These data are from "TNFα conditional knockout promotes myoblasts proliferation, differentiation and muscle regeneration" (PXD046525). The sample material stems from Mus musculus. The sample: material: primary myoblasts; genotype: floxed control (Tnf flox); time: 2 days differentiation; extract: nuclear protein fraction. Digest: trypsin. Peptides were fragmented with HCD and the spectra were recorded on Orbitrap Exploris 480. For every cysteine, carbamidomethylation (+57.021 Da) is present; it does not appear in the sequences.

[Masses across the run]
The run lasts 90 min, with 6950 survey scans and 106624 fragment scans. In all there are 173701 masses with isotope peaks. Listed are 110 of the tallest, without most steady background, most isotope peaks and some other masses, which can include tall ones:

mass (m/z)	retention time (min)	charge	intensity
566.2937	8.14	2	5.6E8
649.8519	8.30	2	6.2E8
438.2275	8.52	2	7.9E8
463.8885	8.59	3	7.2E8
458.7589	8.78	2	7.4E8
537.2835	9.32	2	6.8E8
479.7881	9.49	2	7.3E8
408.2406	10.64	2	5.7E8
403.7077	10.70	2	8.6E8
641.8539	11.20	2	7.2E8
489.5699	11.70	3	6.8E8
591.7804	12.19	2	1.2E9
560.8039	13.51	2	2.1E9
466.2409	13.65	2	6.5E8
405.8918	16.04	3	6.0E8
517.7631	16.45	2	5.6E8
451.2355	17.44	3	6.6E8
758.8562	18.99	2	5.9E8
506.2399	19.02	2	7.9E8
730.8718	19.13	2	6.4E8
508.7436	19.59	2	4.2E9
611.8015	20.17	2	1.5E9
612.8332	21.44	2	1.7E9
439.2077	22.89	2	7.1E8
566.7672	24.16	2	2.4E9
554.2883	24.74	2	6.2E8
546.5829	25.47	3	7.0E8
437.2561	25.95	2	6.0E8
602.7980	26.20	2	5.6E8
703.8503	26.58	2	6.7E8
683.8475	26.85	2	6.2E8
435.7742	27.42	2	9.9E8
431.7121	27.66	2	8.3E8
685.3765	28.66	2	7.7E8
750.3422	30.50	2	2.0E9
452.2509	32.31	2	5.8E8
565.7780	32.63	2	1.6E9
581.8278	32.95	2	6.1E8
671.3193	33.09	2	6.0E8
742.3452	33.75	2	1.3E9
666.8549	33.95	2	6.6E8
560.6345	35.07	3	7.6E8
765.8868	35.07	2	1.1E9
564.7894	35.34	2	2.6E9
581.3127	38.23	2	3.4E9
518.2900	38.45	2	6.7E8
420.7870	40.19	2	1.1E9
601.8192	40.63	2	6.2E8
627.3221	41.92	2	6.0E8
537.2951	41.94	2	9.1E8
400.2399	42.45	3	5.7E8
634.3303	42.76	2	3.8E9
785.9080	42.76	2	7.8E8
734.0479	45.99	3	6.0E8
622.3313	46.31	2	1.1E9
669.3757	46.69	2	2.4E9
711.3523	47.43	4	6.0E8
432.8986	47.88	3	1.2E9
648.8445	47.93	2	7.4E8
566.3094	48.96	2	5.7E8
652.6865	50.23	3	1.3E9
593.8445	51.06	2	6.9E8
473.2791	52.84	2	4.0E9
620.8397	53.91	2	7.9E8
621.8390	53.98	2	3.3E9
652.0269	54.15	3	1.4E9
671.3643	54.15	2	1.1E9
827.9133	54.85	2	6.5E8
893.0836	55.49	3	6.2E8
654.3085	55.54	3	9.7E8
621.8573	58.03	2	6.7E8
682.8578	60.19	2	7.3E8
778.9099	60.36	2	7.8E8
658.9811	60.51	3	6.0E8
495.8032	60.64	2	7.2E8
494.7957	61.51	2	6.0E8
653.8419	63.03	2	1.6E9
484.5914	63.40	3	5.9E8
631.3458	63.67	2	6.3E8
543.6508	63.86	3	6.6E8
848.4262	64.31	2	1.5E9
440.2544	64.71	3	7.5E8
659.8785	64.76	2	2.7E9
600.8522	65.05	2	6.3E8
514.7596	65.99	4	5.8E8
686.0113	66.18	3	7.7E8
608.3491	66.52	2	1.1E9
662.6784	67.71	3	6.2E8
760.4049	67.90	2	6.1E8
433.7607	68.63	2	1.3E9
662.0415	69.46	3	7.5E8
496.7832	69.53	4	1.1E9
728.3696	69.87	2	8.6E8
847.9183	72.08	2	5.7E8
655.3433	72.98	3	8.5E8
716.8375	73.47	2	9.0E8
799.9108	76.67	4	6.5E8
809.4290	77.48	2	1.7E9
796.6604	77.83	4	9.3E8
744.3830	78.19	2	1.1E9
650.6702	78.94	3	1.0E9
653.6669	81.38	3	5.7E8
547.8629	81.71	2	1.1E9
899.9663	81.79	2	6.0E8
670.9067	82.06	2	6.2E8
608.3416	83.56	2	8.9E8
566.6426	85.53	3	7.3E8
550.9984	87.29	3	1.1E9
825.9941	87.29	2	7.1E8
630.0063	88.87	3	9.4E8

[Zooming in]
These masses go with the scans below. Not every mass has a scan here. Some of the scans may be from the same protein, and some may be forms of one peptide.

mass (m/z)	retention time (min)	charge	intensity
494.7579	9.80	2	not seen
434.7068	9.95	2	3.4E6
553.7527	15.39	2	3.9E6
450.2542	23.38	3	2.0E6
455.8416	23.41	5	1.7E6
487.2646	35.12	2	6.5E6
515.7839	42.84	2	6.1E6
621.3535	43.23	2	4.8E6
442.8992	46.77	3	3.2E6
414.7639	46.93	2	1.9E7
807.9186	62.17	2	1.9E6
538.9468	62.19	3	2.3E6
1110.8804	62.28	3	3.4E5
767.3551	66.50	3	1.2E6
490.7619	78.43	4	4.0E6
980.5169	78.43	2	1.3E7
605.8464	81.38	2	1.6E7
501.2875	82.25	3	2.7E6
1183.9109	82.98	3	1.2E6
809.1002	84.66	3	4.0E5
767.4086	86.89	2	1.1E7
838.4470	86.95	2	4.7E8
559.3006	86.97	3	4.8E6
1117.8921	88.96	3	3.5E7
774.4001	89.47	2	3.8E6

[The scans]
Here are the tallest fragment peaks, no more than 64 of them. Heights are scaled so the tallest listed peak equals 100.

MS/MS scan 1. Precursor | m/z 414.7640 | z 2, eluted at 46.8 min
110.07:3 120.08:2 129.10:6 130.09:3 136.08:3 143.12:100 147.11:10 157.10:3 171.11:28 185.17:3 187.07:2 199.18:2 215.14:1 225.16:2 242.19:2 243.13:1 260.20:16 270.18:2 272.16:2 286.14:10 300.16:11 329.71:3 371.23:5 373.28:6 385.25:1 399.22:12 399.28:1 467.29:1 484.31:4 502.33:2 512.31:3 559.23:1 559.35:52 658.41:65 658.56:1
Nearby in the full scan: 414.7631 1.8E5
Fragment ions: y1 147.11, y2 260.20, y3 373.28, y4 502.33, y5 559.35, y6 658.41, y6^2+ 329.71, b2 171.11, b3 270.18, y1-H2O 129.10, y1-NH3 130.09, y4-H2O 484.31, a2 143.12, a3 242.19, internal VG 157.10, internal GE 187.07, internal EI-CO 215.14, internal EI 243.13, internal VGE 286.14, internal GEI 300.16, internal LVGE 399.22
Candidate sequences: {"GLVGEIIK": 0.90}
Source protein: Nucleoside diphosphate kinase B (Nme2, Q01768) (or a close relative)

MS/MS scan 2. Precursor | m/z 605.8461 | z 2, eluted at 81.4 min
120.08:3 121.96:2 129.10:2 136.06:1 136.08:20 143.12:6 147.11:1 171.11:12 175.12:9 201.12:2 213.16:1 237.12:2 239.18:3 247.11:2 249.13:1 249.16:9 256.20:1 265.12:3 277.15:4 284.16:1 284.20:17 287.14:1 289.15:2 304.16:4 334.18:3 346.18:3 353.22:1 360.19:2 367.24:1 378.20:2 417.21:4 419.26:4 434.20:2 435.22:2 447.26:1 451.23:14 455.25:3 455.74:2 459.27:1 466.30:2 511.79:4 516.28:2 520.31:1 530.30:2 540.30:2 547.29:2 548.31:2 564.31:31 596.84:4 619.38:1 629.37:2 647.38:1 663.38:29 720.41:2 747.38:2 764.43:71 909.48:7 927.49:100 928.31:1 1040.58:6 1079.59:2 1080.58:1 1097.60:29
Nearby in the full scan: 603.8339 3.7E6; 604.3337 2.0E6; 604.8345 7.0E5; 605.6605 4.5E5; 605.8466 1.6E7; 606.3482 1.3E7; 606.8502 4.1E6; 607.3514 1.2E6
Fragment ions: y1 175.12, y2 304.16, y3 451.23, y4 564.31, y5 663.38, y6 764.43, y7 927.49, y8 1040.58, y9 1097.60, b2 171.11, b3 284.20, b4 447.26, b5 548.31, b6 647.38, y2-NH3 287.14, y3-NH3 434.20, y4-NH3 547.29, y7-H2O 909.48, y7-H2O^2+ 455.25, y8-H2O^2+ 511.79, y9-H2O 1079.59, y9-NH3 1080.58, y9-H2O^2+ 540.30, b5-H2O 530.30, b6-H2O 629.37, a2 143.12, a3 256.20, a4 419.26, a5 520.31, a6 619.38, prec-H2O^2+ 596.84, internal TV 201.12, internal VL 213.16, internal YT-CO 237.12, internal YT-H2O 247.11, internal YT 265.12, internal GIY 334.18, internal IYT-H2O 360.19, internal IYT 378.20, imm F 120.08, imm Y 136.08
Candidate sequences: {"LGIYTVLFER": 0.99}
Source protein: Mitochondrial 2-oxoglutarate/malate carrier protein (Slc25a11, Q9CR62)

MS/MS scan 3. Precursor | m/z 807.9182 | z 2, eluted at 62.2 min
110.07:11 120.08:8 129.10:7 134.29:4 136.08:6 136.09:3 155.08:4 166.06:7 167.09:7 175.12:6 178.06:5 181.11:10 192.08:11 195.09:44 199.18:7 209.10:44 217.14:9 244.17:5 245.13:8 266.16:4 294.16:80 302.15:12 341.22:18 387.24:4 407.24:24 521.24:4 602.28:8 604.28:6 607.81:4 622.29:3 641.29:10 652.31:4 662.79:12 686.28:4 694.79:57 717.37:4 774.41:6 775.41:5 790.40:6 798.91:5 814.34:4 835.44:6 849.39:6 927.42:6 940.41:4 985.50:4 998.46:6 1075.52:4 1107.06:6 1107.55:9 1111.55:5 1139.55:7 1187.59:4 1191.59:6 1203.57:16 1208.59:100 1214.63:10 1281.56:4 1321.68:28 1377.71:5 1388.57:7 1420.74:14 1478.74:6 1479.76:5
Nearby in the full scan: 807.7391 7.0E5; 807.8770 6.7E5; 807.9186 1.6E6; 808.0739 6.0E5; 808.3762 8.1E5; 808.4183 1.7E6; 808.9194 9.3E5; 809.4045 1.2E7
Fragment ions: y1 175.12, y5 686.28, y6 814.34, y7 927.42, y8 998.46, y9 1111.55, y10 1208.59, y11 1321.68, y12 1420.74, b2 195.09, b3 294.16, b4 407.24, a2 167.09, a3 266.16, prec-H2O^2+ 798.91, imm H 110.07, imm Y 136.08
Candidate sequences: {"GHVLPLALQMYGCR": 0.99}
Source protein: Pumilio homolog 2 (Pum2, Q80U58)

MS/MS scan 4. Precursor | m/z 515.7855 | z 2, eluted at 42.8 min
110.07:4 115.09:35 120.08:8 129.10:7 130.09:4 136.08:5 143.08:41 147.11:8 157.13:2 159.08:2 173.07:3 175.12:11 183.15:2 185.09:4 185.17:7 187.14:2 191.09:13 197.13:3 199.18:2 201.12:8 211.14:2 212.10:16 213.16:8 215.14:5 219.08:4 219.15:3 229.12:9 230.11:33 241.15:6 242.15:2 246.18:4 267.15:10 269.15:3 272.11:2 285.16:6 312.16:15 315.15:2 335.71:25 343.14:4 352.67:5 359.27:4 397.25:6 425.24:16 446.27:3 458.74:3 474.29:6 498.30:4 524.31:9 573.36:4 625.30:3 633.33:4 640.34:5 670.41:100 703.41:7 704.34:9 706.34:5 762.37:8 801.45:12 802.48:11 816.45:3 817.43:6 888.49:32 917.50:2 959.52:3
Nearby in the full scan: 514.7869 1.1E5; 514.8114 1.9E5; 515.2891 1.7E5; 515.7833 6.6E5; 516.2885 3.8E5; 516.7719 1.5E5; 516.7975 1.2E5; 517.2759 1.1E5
Fragment ions: y1 147.11, y2 246.18, y3 359.27, y4 474.29, y5 573.36, y6 670.41, y6^2+ 335.71, y7 801.45, y8 888.49, y9 959.52, b2 143.08, b3 230.11, y1-H2O 129.10, y1-NH3 130.09, b3-H2O 212.10, b4-H2O 343.14, a2 115.09, internal AS 159.08, internal IV-CO 185.17, internal SM-CO 191.09, internal PV 197.13, internal DI-CO 201.12, internal IV 213.16, internal SM 219.08, internal DI 229.12, internal PVD 312.16, internal PVDI 425.24, internal PVDIV 524.31
Candidate sequences: {"AASMPVDIVK": 0.99}
Source protein: Mitochondrial 2-oxoglutarate/malate carrier protein (Slc25a11, Q9CR62)

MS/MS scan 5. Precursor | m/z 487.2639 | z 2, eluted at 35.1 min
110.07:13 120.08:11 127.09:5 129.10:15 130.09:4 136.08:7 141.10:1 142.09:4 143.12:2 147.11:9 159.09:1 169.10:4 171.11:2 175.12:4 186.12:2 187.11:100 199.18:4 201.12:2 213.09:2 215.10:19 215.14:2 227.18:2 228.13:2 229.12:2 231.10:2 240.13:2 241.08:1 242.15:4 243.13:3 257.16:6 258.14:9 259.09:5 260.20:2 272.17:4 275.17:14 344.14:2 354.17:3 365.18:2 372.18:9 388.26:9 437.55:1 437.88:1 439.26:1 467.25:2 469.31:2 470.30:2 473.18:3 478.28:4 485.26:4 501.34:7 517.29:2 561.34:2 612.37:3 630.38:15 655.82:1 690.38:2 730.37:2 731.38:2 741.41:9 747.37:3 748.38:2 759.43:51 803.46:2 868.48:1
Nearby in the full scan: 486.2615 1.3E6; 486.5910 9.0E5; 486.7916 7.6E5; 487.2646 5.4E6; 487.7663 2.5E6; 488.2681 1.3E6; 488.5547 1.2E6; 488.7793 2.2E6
Fragment ions: y1 147.11, y2 275.17, y3 388.26, y4 501.34, y5 630.38, y6 759.43, b2 215.10, b3 344.14, b4 473.18, y1-H2O 129.10, y1-NH3 130.09, y2-H2O 257.16, y2-NH3 258.14, y5-H2O 612.37, y6-H2O 741.41, a2 187.11, internal LI-CO 199.18, internal VE-CO 201.12, internal LI 227.18, internal VE 229.12, internal EE-CO 231.10, internal EE-H2O 241.08, internal IQ 242.15, internal EE 259.09, internal EEL-H2O 354.17, internal EEL 372.18, internal EELI 485.26
Candidate sequences: {"DVEELIQK": 0.99}
Source protein: Isoform 7 of PALM2-AKAP2 fusion protein (Pakap, O54931-7)

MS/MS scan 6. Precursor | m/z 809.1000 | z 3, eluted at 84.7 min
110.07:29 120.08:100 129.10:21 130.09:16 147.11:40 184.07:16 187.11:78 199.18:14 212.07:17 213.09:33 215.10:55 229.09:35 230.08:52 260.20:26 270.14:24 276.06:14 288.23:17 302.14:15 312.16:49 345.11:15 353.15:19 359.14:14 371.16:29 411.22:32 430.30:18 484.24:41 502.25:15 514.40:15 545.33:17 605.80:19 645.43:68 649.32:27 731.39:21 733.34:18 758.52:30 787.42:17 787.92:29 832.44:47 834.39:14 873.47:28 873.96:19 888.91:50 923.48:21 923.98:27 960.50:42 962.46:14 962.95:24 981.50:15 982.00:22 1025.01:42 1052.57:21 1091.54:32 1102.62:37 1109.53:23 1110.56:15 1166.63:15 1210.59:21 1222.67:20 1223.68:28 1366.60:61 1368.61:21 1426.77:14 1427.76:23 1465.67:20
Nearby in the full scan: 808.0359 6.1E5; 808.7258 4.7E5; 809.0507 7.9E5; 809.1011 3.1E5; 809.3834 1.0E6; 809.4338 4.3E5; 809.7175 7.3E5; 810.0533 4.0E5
Fragment ions: none
Candidate sequences: unidentified

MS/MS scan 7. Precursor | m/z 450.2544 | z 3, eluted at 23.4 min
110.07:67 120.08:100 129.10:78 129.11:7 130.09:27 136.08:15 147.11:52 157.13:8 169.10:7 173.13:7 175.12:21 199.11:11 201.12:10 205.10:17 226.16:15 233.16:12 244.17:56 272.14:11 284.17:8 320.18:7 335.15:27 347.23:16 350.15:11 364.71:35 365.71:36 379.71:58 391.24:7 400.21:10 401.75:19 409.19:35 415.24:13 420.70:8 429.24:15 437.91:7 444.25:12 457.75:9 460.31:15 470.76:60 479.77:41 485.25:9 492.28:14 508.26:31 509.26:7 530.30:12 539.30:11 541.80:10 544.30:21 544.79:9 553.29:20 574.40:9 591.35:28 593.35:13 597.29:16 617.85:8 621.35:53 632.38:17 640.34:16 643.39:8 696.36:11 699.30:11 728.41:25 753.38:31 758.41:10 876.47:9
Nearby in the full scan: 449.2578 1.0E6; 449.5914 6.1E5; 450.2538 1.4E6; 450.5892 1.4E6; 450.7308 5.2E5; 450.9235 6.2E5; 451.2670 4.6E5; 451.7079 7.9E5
Fragment ions: y1 147.11, y2 244.17, y3 391.24, y4 492.28, y5 591.35, y6 728.41, y6^2+ 364.71, b2 272.14, b3 409.19, b3^2+ 205.10, b4 508.26, b5 621.35, b6 758.41, b6^2+ 379.71, b7^2+ 429.24, b8^2+ 479.77, b9^2+ 553.29, y1-H2O 129.10, y1-NH3 130.09, y2-H2O 226.16, b8-H2O^2+ 470.76, b9-NH3^2+ 544.79, a1 129.11, a5 593.35, prec-H2O^3+ 444.25, internal VT-CO 173.13, internal VT 201.12, internal HVTF 485.25, imm H 110.07, imm F 120.08
Candidate sequences: {"RDHVLHVTFPK": 0.99}
Source protein: Poly(A)-specific ribonuclease PARN (Parn, Q8VDG3)

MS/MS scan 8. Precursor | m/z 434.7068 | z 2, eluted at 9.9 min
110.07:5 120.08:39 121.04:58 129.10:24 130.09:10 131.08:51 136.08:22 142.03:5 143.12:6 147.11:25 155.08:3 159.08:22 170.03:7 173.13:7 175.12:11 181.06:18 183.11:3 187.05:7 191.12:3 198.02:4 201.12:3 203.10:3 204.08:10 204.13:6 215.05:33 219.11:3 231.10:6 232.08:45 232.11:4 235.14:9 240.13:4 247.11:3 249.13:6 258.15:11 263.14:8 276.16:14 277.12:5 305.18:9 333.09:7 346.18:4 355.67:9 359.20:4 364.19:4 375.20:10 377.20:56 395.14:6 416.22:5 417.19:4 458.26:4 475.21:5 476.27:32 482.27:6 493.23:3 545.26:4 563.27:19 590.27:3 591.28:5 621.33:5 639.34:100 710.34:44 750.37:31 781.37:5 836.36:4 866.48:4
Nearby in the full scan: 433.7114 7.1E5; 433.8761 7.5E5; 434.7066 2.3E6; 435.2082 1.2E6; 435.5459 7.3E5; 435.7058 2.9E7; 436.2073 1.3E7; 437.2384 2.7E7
Fragment ions: y1 147.11, y2 204.13, y3 305.18, y5 563.27, y6 710.34, y6^2+ 355.67, y7 781.37, b2 159.08, y1-H2O 129.10, y1-NH3 130.09, y4-H2O 416.22, y5-H2O 545.26, a2 131.08, imm F 120.08
Candidate sequences: {"SAFEETGK": 0.99}
Source protein: Protein canopy homolog 3 (Cnpy3, Q9DAU1)

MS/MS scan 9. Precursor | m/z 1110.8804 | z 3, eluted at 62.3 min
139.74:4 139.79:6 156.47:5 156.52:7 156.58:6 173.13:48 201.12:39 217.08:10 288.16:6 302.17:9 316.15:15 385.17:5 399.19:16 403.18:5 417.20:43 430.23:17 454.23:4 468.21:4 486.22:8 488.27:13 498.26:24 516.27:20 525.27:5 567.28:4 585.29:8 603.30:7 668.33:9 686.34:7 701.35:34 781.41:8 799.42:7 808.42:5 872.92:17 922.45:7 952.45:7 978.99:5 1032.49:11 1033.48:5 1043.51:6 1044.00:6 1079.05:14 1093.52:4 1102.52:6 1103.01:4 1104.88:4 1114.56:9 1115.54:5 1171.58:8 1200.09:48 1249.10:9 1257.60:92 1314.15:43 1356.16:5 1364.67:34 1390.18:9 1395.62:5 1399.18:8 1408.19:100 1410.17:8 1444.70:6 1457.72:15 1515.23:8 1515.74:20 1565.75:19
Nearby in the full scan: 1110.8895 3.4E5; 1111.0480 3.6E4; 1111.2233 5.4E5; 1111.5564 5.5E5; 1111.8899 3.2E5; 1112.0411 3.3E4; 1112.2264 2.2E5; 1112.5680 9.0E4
Fragment ions: y4 430.23, y7 701.35, y10 1032.49, y14 1444.70, y17^2+ 872.92, y18^2+ 922.45, y19^2+ 978.99, y20^2+ 1043.51, y21^2+ 1079.05, y22^2+ 1114.56, y23^2+ 1171.58, y24^2+ 1200.09, y25^2+ 1257.60, y26^2+ 1314.15, y27^2+ 1364.67, y28^2+ 1408.19, y29^2+ 1457.72, y30^2+ 1515.23, y31^2+ 1565.75, b2 201.12, b3 302.17, b4 417.20, b5 516.27, b6 603.30, y3-NH3 316.15, y27-NH3^2+ 1356.16, b4-H2O 399.19, b5-H2O 498.26, b6-H2O 585.29, b7-H2O 686.34, b8-H2O 799.42, b28-NH3^2+ 1399.18, a2 173.13, a5 488.27, prec-H2O^3+ 1104.88, internal TD 217.08, internal VST 288.16, internal TDVS 403.18, y30^2+ isotope 1515.74
Candidate sequences: {"TVTDVSTIDGNAAELVSGRPLSDTTEPSSPEGK": 0.99}
Source protein: Isoform 7 of PALM2-AKAP2 fusion protein (Pakap, O54931-7)

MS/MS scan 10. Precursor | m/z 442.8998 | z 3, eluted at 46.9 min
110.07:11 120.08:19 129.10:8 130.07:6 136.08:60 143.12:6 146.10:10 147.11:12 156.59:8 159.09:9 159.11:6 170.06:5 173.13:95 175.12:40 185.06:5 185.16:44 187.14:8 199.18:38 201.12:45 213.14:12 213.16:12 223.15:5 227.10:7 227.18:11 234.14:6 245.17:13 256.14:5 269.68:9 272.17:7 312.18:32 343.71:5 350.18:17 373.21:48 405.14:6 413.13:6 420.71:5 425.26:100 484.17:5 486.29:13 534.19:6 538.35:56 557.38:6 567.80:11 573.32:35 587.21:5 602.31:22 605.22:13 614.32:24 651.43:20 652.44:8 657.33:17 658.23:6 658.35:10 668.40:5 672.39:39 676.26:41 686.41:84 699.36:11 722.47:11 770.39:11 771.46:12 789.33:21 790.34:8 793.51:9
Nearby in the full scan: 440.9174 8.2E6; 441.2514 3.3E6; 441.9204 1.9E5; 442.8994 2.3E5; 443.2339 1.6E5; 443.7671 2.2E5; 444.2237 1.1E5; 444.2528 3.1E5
Fragment ions: none
Candidate sequences: unidentified

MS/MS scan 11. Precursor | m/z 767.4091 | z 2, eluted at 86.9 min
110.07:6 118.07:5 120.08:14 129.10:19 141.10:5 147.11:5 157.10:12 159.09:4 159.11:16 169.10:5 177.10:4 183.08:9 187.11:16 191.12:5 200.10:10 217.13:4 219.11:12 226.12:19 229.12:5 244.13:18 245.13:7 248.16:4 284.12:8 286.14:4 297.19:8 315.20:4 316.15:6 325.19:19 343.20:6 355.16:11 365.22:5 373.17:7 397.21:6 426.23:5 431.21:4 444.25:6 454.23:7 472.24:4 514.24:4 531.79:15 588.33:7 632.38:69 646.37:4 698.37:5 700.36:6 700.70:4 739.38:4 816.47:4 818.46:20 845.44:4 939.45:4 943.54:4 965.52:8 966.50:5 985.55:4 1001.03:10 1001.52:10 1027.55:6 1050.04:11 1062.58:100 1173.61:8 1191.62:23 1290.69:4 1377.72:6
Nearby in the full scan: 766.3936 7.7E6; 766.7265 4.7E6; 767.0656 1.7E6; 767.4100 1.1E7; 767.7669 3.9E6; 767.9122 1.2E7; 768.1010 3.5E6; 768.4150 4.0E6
Fragment ions: y1 147.11, y3 365.22, y6 632.38, y7 818.46, y8 965.52, y9 1062.58, y9^2+ 531.79, y10 1191.62, y11 1290.69, y12 1377.72, b2 157.10, b3 244.13, b4 343.20, b5 472.24, y10-H2O 1173.61, b3-H2O 226.12, b4-H2O 325.19, b5-H2O 454.23, a2 129.10, a4 315.20, a5 444.25, internal VS-CO 159.11, internal VS-H2O 169.10, internal VS 187.11, internal FA-CO 191.12, internal PF-CO 217.13, internal FA 219.11, internal VE 229.12, internal PF 245.13, internal SVE 316.15, internal PFW 431.21, internal PFWPGL 698.37, imm F 120.08, imm W 159.09
Candidate sequences: {"GVSVEPFWPGLFAK": 0.99}
Source protein: Large ribosomal subunit protein P1 (Rplp1, P47955)

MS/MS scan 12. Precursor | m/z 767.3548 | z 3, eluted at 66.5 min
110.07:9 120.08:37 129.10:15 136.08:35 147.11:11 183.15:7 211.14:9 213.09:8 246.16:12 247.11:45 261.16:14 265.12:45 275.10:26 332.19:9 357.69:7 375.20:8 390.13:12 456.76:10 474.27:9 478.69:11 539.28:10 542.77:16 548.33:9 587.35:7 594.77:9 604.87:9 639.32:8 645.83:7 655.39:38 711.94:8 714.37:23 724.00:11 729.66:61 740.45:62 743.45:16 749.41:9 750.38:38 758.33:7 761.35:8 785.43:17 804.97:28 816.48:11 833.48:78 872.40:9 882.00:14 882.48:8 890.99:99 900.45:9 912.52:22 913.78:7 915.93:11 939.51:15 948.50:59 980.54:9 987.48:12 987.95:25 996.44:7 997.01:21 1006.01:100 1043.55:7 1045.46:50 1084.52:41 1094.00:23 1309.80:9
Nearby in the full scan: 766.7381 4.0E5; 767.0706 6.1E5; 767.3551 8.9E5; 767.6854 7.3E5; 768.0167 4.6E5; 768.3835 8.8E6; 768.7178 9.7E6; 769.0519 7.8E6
Fragment ions: none
Candidate sequences: none found

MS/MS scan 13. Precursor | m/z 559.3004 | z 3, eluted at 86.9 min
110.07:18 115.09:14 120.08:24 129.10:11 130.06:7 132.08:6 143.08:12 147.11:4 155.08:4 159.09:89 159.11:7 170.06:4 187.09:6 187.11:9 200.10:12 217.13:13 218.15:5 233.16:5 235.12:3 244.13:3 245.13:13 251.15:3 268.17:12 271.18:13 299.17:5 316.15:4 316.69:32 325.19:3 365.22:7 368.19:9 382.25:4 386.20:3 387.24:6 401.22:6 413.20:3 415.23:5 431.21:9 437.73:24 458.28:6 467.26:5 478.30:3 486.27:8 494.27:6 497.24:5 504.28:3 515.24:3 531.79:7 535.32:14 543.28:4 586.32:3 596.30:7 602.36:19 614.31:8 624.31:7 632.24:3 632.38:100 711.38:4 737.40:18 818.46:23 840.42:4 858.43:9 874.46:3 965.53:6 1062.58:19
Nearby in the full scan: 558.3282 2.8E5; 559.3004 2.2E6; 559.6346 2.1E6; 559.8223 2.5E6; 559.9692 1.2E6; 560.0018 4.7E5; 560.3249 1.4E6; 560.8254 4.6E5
Relative to scan 11, this peptide measures about 142.08 Da heavier. Shared peaks include that scan's y1, y3, y6, y7, y8, y9 and y9^2+. Moved by the same mass: that scan's b2 to 299.17 (b4 here), b3 to 386.20 (b5 here), b5 to 614.31 (b7 here).
Fragment ions: y1 147.11, y2 218.15, y3 365.22, y4 478.30, y5 535.32, y5^2+ 268.17, y6 632.38, y6^2+ 316.69, y7 818.46, y8 965.53, y9 1062.58, y9^2+ 531.79, b2 143.08, b3 200.10, b4 299.17, b5 386.20, b7 614.31, b8 711.38, b9 858.43, y1-H2O 129.10, y7-NH3^2+ 401.22, b5-H2O 368.19, b6-H2O 467.26, b9-H2O 840.42, a2 115.09, a4 271.18, a7 586.32, internal PG 155.08, internal VS-CO 159.11, internal VS 187.11, internal PF-CO 217.13, internal GVS 244.13, internal PF 245.13, internal SVEP 413.20, internal PGLF 415.23, internal PFW 431.21, internal PGLFA 486.27, imm F 120.08, imm W 159.09
Candidate sequences: {"AAGVSVEPFWPGLFAK": 0.98}
Source protein: Large ribosomal subunit protein P1 (Rplp1, P47955)

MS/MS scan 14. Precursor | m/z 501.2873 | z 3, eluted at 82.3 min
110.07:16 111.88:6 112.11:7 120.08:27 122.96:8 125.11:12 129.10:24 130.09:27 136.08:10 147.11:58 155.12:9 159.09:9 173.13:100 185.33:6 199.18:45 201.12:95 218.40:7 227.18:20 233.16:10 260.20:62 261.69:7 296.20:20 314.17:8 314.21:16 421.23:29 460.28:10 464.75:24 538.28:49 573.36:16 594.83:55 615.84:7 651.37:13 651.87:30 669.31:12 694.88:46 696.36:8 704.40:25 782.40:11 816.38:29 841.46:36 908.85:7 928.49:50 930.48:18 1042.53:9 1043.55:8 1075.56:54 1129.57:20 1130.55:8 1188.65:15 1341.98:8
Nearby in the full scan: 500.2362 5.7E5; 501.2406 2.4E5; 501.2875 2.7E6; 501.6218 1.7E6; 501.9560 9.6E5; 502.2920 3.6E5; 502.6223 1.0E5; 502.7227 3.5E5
Fragment ions: y1 147.11, y2 260.20, y4 460.28, y5 573.36, y6 704.40, y7 841.46, y7^2+ 421.23, y8 928.49, y8^2+ 464.75, y9 1075.56, y9^2+ 538.28, y10 1188.65, y10^2+ 594.83, y11^2+ 651.37, y12^2+ 694.88, b2 201.12, b3 314.21, y1-H2O 129.10, y1-NH3 130.09, b3-H2O 296.20, a2 173.13, internal LI-CO 199.18, internal LI 227.18, imm H 110.07, imm F 120.08
Candidate sequences: {"LSLIFSHMLAEIK": 0.85, "LSLIFSHMLAELK": 0.10}
Source protein: E3 ubiquitin-protein ligase CBL-B (Cblb, Q3TTA7) (or a close relative)

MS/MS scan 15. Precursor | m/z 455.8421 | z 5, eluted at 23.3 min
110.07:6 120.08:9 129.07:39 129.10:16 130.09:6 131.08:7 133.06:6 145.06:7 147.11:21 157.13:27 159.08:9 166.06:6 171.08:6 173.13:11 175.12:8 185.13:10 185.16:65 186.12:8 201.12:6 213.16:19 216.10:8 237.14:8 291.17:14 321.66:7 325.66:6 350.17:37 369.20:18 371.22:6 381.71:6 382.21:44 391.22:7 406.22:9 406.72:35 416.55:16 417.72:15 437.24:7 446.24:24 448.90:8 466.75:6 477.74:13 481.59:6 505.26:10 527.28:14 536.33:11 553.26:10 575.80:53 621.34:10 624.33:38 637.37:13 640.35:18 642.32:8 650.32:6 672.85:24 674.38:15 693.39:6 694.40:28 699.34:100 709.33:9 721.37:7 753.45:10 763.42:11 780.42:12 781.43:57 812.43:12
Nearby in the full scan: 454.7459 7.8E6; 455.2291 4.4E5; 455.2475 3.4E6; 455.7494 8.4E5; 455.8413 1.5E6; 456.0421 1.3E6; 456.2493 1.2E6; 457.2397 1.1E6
Fragment ions: y1 175.12, y8^2+ 477.74, y9^2+ 527.28, y10^2+ 575.80, y11^2+ 624.33, y11^3+ 416.55, y12^2+ 672.85, y12^3+ 448.90, y13^2+ 721.37, b2 185.13, b7^2+ 369.20, b8^2+ 417.72, a2 157.13, imm H 110.07
Candidate sequences: {"ALDDKPPPPPPPVGNRPSMHR": 0.90}
Source protein: WAS/WASL-interacting protein family member 1 (Wipf1, Q8K1I7)

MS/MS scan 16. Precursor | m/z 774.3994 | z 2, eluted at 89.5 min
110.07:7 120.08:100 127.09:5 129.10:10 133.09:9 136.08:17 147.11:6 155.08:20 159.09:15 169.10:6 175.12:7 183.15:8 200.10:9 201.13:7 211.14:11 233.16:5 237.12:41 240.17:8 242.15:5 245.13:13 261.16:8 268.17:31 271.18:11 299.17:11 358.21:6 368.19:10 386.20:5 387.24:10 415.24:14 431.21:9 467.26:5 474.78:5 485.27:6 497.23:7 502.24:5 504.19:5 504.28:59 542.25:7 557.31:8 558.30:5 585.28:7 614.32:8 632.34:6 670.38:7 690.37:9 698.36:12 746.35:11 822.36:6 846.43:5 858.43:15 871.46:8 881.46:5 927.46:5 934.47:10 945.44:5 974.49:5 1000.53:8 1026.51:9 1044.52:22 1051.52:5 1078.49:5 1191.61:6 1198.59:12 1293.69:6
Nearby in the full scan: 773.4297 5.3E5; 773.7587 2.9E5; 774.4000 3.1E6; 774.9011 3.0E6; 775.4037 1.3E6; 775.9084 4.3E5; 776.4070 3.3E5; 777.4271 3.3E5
Compared with scan 13, this peptide measures about 128.10 Da lighter. Shared peaks include that scan's b3, b4, b5, b7 and b9. Moved by the same mass: that scan's y3 to 237.12 (y2 here), y6 to 504.28 (y5 here), y7 to 690.37 (y6 here), y9 to 934.47 (y8 here).
Fragment ions: y2 237.12, y5 504.28, y6 690.37, y8 934.47, b3 200.10, b4 299.17, b5 386.20, b6 485.27, b7 614.32, b9 858.43, b10 1044.52, b12 1198.59, b5-H2O 368.19, b6-H2O 467.26, b10-H2O 1026.51, b13-H2O 1293.69, a4 271.18, internal PG-CO 127.09, internal PG 155.08, internal LF-CO 233.16, internal PF 245.13, internal LF 261.16, internal PGL 268.17, internal PGLF 415.24, internal PFW 431.21, internal PFWPG 585.28, internal PFWPGL 698.36, imm F 120.08, imm W 159.09
Candidate sequences: {"AAGVSVEPFWPGLFA": 0.99}
Source protein: Large ribosomal subunit protein P1 (Rplp1, P47955)

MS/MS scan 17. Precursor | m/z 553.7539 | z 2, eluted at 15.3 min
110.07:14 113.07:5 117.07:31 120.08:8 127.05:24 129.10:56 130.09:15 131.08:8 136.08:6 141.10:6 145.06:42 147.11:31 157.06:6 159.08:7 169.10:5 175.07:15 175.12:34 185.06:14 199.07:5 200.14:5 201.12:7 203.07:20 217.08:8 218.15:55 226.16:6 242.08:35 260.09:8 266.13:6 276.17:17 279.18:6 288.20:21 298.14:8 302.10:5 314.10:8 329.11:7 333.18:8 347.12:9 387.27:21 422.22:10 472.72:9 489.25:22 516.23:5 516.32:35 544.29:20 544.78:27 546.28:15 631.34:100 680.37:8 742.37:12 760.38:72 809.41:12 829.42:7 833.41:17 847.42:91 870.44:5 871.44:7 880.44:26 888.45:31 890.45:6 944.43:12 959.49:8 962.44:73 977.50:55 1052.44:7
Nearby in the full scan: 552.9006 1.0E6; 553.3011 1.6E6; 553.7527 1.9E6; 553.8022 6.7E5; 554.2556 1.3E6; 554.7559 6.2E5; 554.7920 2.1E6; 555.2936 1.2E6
Fragment ions: y1 175.12, y2 288.20, y3 387.27, y4 516.32, y5 631.34, y6 760.38, y7 847.42, y8 962.44, b2 145.06, b3 260.09, b4 347.12, y6-H2O 742.37, y8-H2O 944.43, y8-H2O^2+ 472.72, y9-H2O^2+ 516.23, b2-H2O 127.05, b3-H2O 242.08, b4-H2O 329.11, a2 117.07, internal SD-CO 175.07, internal SD-H2O 185.06, internal SE-H2O 199.07, internal SD 203.07, internal SE 217.08
Candidate sequences: {"GSDSEDEVLR": 0.99}
Source protein: RNA polymerase-associated protein LEO1 (Leo1, Q5XJE5)

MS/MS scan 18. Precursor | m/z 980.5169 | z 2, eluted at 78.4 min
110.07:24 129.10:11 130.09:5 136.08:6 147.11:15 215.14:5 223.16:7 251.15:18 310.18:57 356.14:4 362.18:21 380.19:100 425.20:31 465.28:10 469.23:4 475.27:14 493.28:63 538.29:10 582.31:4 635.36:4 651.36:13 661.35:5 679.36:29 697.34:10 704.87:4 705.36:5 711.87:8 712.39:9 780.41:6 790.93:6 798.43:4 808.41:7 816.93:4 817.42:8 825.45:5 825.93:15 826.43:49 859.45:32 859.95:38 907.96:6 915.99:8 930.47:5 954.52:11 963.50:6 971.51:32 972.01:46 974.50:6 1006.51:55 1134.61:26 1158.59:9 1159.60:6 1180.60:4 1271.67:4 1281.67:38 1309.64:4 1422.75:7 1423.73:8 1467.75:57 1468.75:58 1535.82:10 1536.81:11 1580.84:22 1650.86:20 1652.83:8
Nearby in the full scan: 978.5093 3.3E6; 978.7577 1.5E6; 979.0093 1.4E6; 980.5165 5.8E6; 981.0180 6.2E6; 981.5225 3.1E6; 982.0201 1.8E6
Fragment ions: y1 147.11, y2 310.18, y3 425.20, y4 538.29, y6 780.41, y8 1006.51, y9 1134.61, y10 1281.67, y11 1467.75, y12 1580.84, y12^2+ 790.93, y13^2+ 859.45, y14^2+ 915.99, b3 380.19, b4 493.28, b5 679.36, b6 826.43, b7 954.52, b11 1422.75, b11^2+ 711.87, b12 1535.82, b13 1650.86, b13^2+ 825.93, y1-H2O 129.10, y1-NH3 130.09, b3-H2O 362.18, b4-H2O 475.27, b5-H2O 661.35, b6-H2O 808.41, b13-H2O^2+ 816.93, b13-NH3^2+ 817.42, a2 215.14, a4 465.28, a5 651.36, a6 798.43, prec-H2O^2+ 971.51, prec-NH3^2+ 972.01, internal IH-CO 223.16, internal IH 251.15, internal PEE 356.14, internal PEEL 469.23, internal PEELI 582.31, internal PEELID 697.34, imm H 110.07, imm Y 136.08, y13^2+ isotope 859.95, y11 isotope 1468.75, b12 isotope 1536.81
Candidate sequences: {"EIHLWFKPEELIDYK": 0.99}
Source protein: Nucleoside diphosphate kinase B (Nme2, Q01768)

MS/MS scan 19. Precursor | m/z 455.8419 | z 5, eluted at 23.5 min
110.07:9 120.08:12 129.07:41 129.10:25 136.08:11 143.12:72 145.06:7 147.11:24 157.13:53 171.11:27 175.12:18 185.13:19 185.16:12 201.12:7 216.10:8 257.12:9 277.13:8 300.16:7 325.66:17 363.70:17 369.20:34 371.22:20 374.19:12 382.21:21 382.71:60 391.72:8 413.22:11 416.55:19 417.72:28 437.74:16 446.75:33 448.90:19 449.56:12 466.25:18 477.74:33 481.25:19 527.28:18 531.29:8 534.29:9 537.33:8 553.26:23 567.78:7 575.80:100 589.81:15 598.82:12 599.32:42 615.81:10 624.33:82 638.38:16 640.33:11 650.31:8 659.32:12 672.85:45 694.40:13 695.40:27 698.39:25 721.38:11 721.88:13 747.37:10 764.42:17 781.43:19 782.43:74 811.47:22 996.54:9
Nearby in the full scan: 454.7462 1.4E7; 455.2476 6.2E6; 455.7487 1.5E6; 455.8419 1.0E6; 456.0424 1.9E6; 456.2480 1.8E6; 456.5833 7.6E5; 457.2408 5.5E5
The same precursor as scan 15 and at about the same time. Shared peaks include that scan's y8^2+, y9^2+, y10^2+, y11^2+, y11^3+, y12^2+, y12^3+ and y13^2+.
Fragment ions: y1 175.12, y8^2+ 477.74, y9^2+ 527.28, y10^2+ 575.80, y11^2+ 624.33, y11^3+ 416.55, y12^2+ 672.85, y12^3+ 448.90, y13^2+ 721.38, y13^3+ 481.25, b2 185.13, b3 300.16, b6 640.33, b7^2+ 369.20, b8^2+ 417.72, b9^2+ 466.25, y11-NH3^2+ 615.81, a2 157.13, imm H 110.07, y13^2+ isotope 721.88
Candidate sequences: {"ALDDKPPPPPPPVGNRPSMHR": 0.99}
Source protein: WAS/WASL-interacting protein family member 1 (Wipf1, Q8K1I7)

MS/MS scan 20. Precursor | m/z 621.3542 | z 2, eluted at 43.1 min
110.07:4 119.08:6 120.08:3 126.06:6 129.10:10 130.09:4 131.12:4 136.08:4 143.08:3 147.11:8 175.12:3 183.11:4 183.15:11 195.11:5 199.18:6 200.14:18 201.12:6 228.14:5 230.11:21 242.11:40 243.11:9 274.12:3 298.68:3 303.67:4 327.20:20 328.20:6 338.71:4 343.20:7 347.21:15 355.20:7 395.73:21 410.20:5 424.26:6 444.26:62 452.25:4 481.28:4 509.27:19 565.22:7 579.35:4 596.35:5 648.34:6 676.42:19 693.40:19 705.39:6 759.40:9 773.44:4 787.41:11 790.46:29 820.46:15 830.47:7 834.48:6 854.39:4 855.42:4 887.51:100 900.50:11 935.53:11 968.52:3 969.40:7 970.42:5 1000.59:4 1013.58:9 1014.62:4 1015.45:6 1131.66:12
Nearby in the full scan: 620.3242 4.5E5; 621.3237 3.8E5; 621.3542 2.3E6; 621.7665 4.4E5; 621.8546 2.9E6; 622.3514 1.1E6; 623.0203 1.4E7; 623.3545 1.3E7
Fragment ions: y1 175.12, y5 596.35, y6 693.40, y6^2+ 347.21, y7 790.46, y7^2+ 395.73, y8 887.51, y8^2+ 444.26, y9 1000.59, b3 242.11, b4 355.20, b5 452.25, b10-H2O 935.53, a4 327.20, a5 424.26, internal PP 195.11, internal IN-CO 200.14, internal IN 228.14
Candidate sequences: {"SGPLPPPPPINR": 0.99}
Source protein: WAS/WASL-interacting protein family member 1 (Wipf1, Q8K1I7)

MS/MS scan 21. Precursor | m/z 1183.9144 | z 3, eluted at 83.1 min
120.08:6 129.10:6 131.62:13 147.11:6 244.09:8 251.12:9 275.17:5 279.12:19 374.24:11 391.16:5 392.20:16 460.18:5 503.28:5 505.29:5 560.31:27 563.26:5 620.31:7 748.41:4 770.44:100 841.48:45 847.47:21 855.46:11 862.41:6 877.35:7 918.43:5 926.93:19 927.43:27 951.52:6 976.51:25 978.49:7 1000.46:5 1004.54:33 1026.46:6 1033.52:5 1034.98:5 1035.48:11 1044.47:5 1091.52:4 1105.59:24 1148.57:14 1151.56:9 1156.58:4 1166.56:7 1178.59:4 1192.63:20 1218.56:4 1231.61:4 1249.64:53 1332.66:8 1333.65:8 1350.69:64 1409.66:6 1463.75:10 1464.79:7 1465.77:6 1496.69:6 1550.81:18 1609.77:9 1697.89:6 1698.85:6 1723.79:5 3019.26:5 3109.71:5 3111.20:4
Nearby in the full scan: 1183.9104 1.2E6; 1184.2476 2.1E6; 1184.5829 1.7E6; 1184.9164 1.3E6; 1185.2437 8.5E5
Fragment ions: y1 147.11, y2 275.17, y3 374.24, y4 503.28, y5 560.31, y7 770.44, y8 841.48, y9 1004.54, y10 1105.59, y11 1192.63, y12 1249.64, y13 1350.69, y15 1550.81, y16 1697.89, b2 279.12, b3 392.20, b4 505.29, b5 620.31, b6 748.41, b7 847.47, b8 976.51, b10 1148.57, b12 1409.66, b13 1496.69, b14 1609.77, b15 1723.79, b15^2+ 862.41, b16^2+ 926.93, b17^2+ 1000.46, y1-H2O 129.10, y13-NH3 1333.65, b11-H2O 1231.61, b16-NH3^2+ 918.43, b18-H2O^2+ 1034.98, b18-NH3^2+ 1035.48, b19-H2O^2+ 1091.52, a2 251.12, internal NE 244.09, internal NEF 391.16, imm F 120.08, b16^2+ isotope 927.43
Candidate sequences: {"MFILDKVEGDTCSLNEFSITGSTYAPIGEVQK": 0.99}
Source protein: Sarcoplasmic/endoplasmic reticulum calcium ATPase 2 (Atp2a2, O55143)

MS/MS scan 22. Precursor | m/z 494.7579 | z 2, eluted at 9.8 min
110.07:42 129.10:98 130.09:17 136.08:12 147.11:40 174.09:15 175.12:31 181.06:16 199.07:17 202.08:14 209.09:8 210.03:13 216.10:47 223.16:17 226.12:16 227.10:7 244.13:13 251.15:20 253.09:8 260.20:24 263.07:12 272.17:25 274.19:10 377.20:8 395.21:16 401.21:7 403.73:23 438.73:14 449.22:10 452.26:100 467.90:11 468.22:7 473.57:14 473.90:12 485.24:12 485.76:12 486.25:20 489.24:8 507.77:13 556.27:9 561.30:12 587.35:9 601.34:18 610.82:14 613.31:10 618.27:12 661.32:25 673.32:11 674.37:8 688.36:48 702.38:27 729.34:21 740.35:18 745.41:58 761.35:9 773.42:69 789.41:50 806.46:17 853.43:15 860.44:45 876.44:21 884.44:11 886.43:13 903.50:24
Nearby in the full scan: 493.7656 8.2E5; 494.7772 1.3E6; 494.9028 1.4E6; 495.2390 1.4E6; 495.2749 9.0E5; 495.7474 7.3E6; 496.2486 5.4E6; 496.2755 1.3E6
Fragment ions: y1 147.11, y8 702.38, y9 773.42, b2 216.10, y1-H2O 129.10, y1-NH3 130.09, y10-NH3 884.44, b2-NH3 199.07, prec-NH3^2+ 486.25
Candidate sequences: {"SQAN[+0.9840]GAGALAK": 0.80}
Source protein: Poly(A)-specific ribonuclease PARN (Parn, Q8VDG3), if the peptide is right

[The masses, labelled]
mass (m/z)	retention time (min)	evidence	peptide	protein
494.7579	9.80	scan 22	SQAN[+0.9840]GAGALAK (uncertain)	Parn, if the peptide is right
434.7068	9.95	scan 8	SAFEETGK	Cnpy3
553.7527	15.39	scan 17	GSDSEDEVLR	Leo1
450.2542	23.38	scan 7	RDHVLHVTFPK	Parn
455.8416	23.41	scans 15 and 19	ALDDKPPPPPPPVGNRPSMHR	Wipf1
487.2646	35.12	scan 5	DVEELIQK	Pakap
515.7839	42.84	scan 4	AASMPVDIVK	Slc25a11
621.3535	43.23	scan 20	SGPLPPPPPINR	Wipf1
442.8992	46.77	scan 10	unlabelled	-
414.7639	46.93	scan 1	GLVGEIIK	Nme2 (or a close relative)
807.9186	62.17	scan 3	GHVLPLALQMYGCR	Pum2
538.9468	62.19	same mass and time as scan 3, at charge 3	GHVLPLALQMYGCR	Pum2
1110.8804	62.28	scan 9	TVTDVSTIDGNAAELVSGRPLSDTTEPSSPEGK	Pakap
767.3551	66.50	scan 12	unlabelled	-
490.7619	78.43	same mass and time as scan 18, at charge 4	EIHLWFKPEELIDYK	Nme2
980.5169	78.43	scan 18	EIHLWFKPEELIDYK	Nme2
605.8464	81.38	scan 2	LGIYTVLFER	Slc25a11
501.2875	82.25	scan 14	LSLIFSHMLAEIK	Cblb (or a close relative)
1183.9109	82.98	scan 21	MFILDKVEGDTCSLNEFSITGSTYAPIGEVQK	Atp2a2
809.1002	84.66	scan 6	unlabelled	-
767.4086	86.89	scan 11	GVSVEPFWPGLFAK	Rplp1
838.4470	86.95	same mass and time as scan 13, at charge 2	AAGVSVEPFWPGLFAK	Rplp1
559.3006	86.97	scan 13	AAGVSVEPFWPGLFAK	Rplp1
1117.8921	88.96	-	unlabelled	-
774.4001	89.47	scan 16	AAGVSVEPFWPGLFA	Rplp1

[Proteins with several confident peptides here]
- Scans 1 and 18: 2 peptides of Nucleoside diphosphate kinase B (Nme2, Q01768). These scans cover residues 19-26 and 129-143 of its 152 residues. 1 of the peptides could also come from a close relative.
- Scans 2 and 4: 2 peptides of Mitochondrial 2-oxoglutarate/malate carrier protein (Slc25a11, Q9CR62). These scans cover residues 99-108 and 235-244 of its 314 residues.
- Scans 5 and 9: 2 peptides of Isoform 7 of PALM2-AKAP2 fusion protein (Pakap, O54931-7). These scans cover residues 198-205 and 320-352 of its 376 residues.
- Scans 11, 13 and 16: 3 peptides of Large ribosomal subunit protein P1 (Rplp1, P47955). These scans cover residues 34-49 of its 114 residues.
- Scans 15, 19 and 20: 2 peptides of WAS/WASL-interacting protein family member 1 (Wipf1, Q8K1I7). These scans cover residues 251-271 and 366-377 of its 493 residues.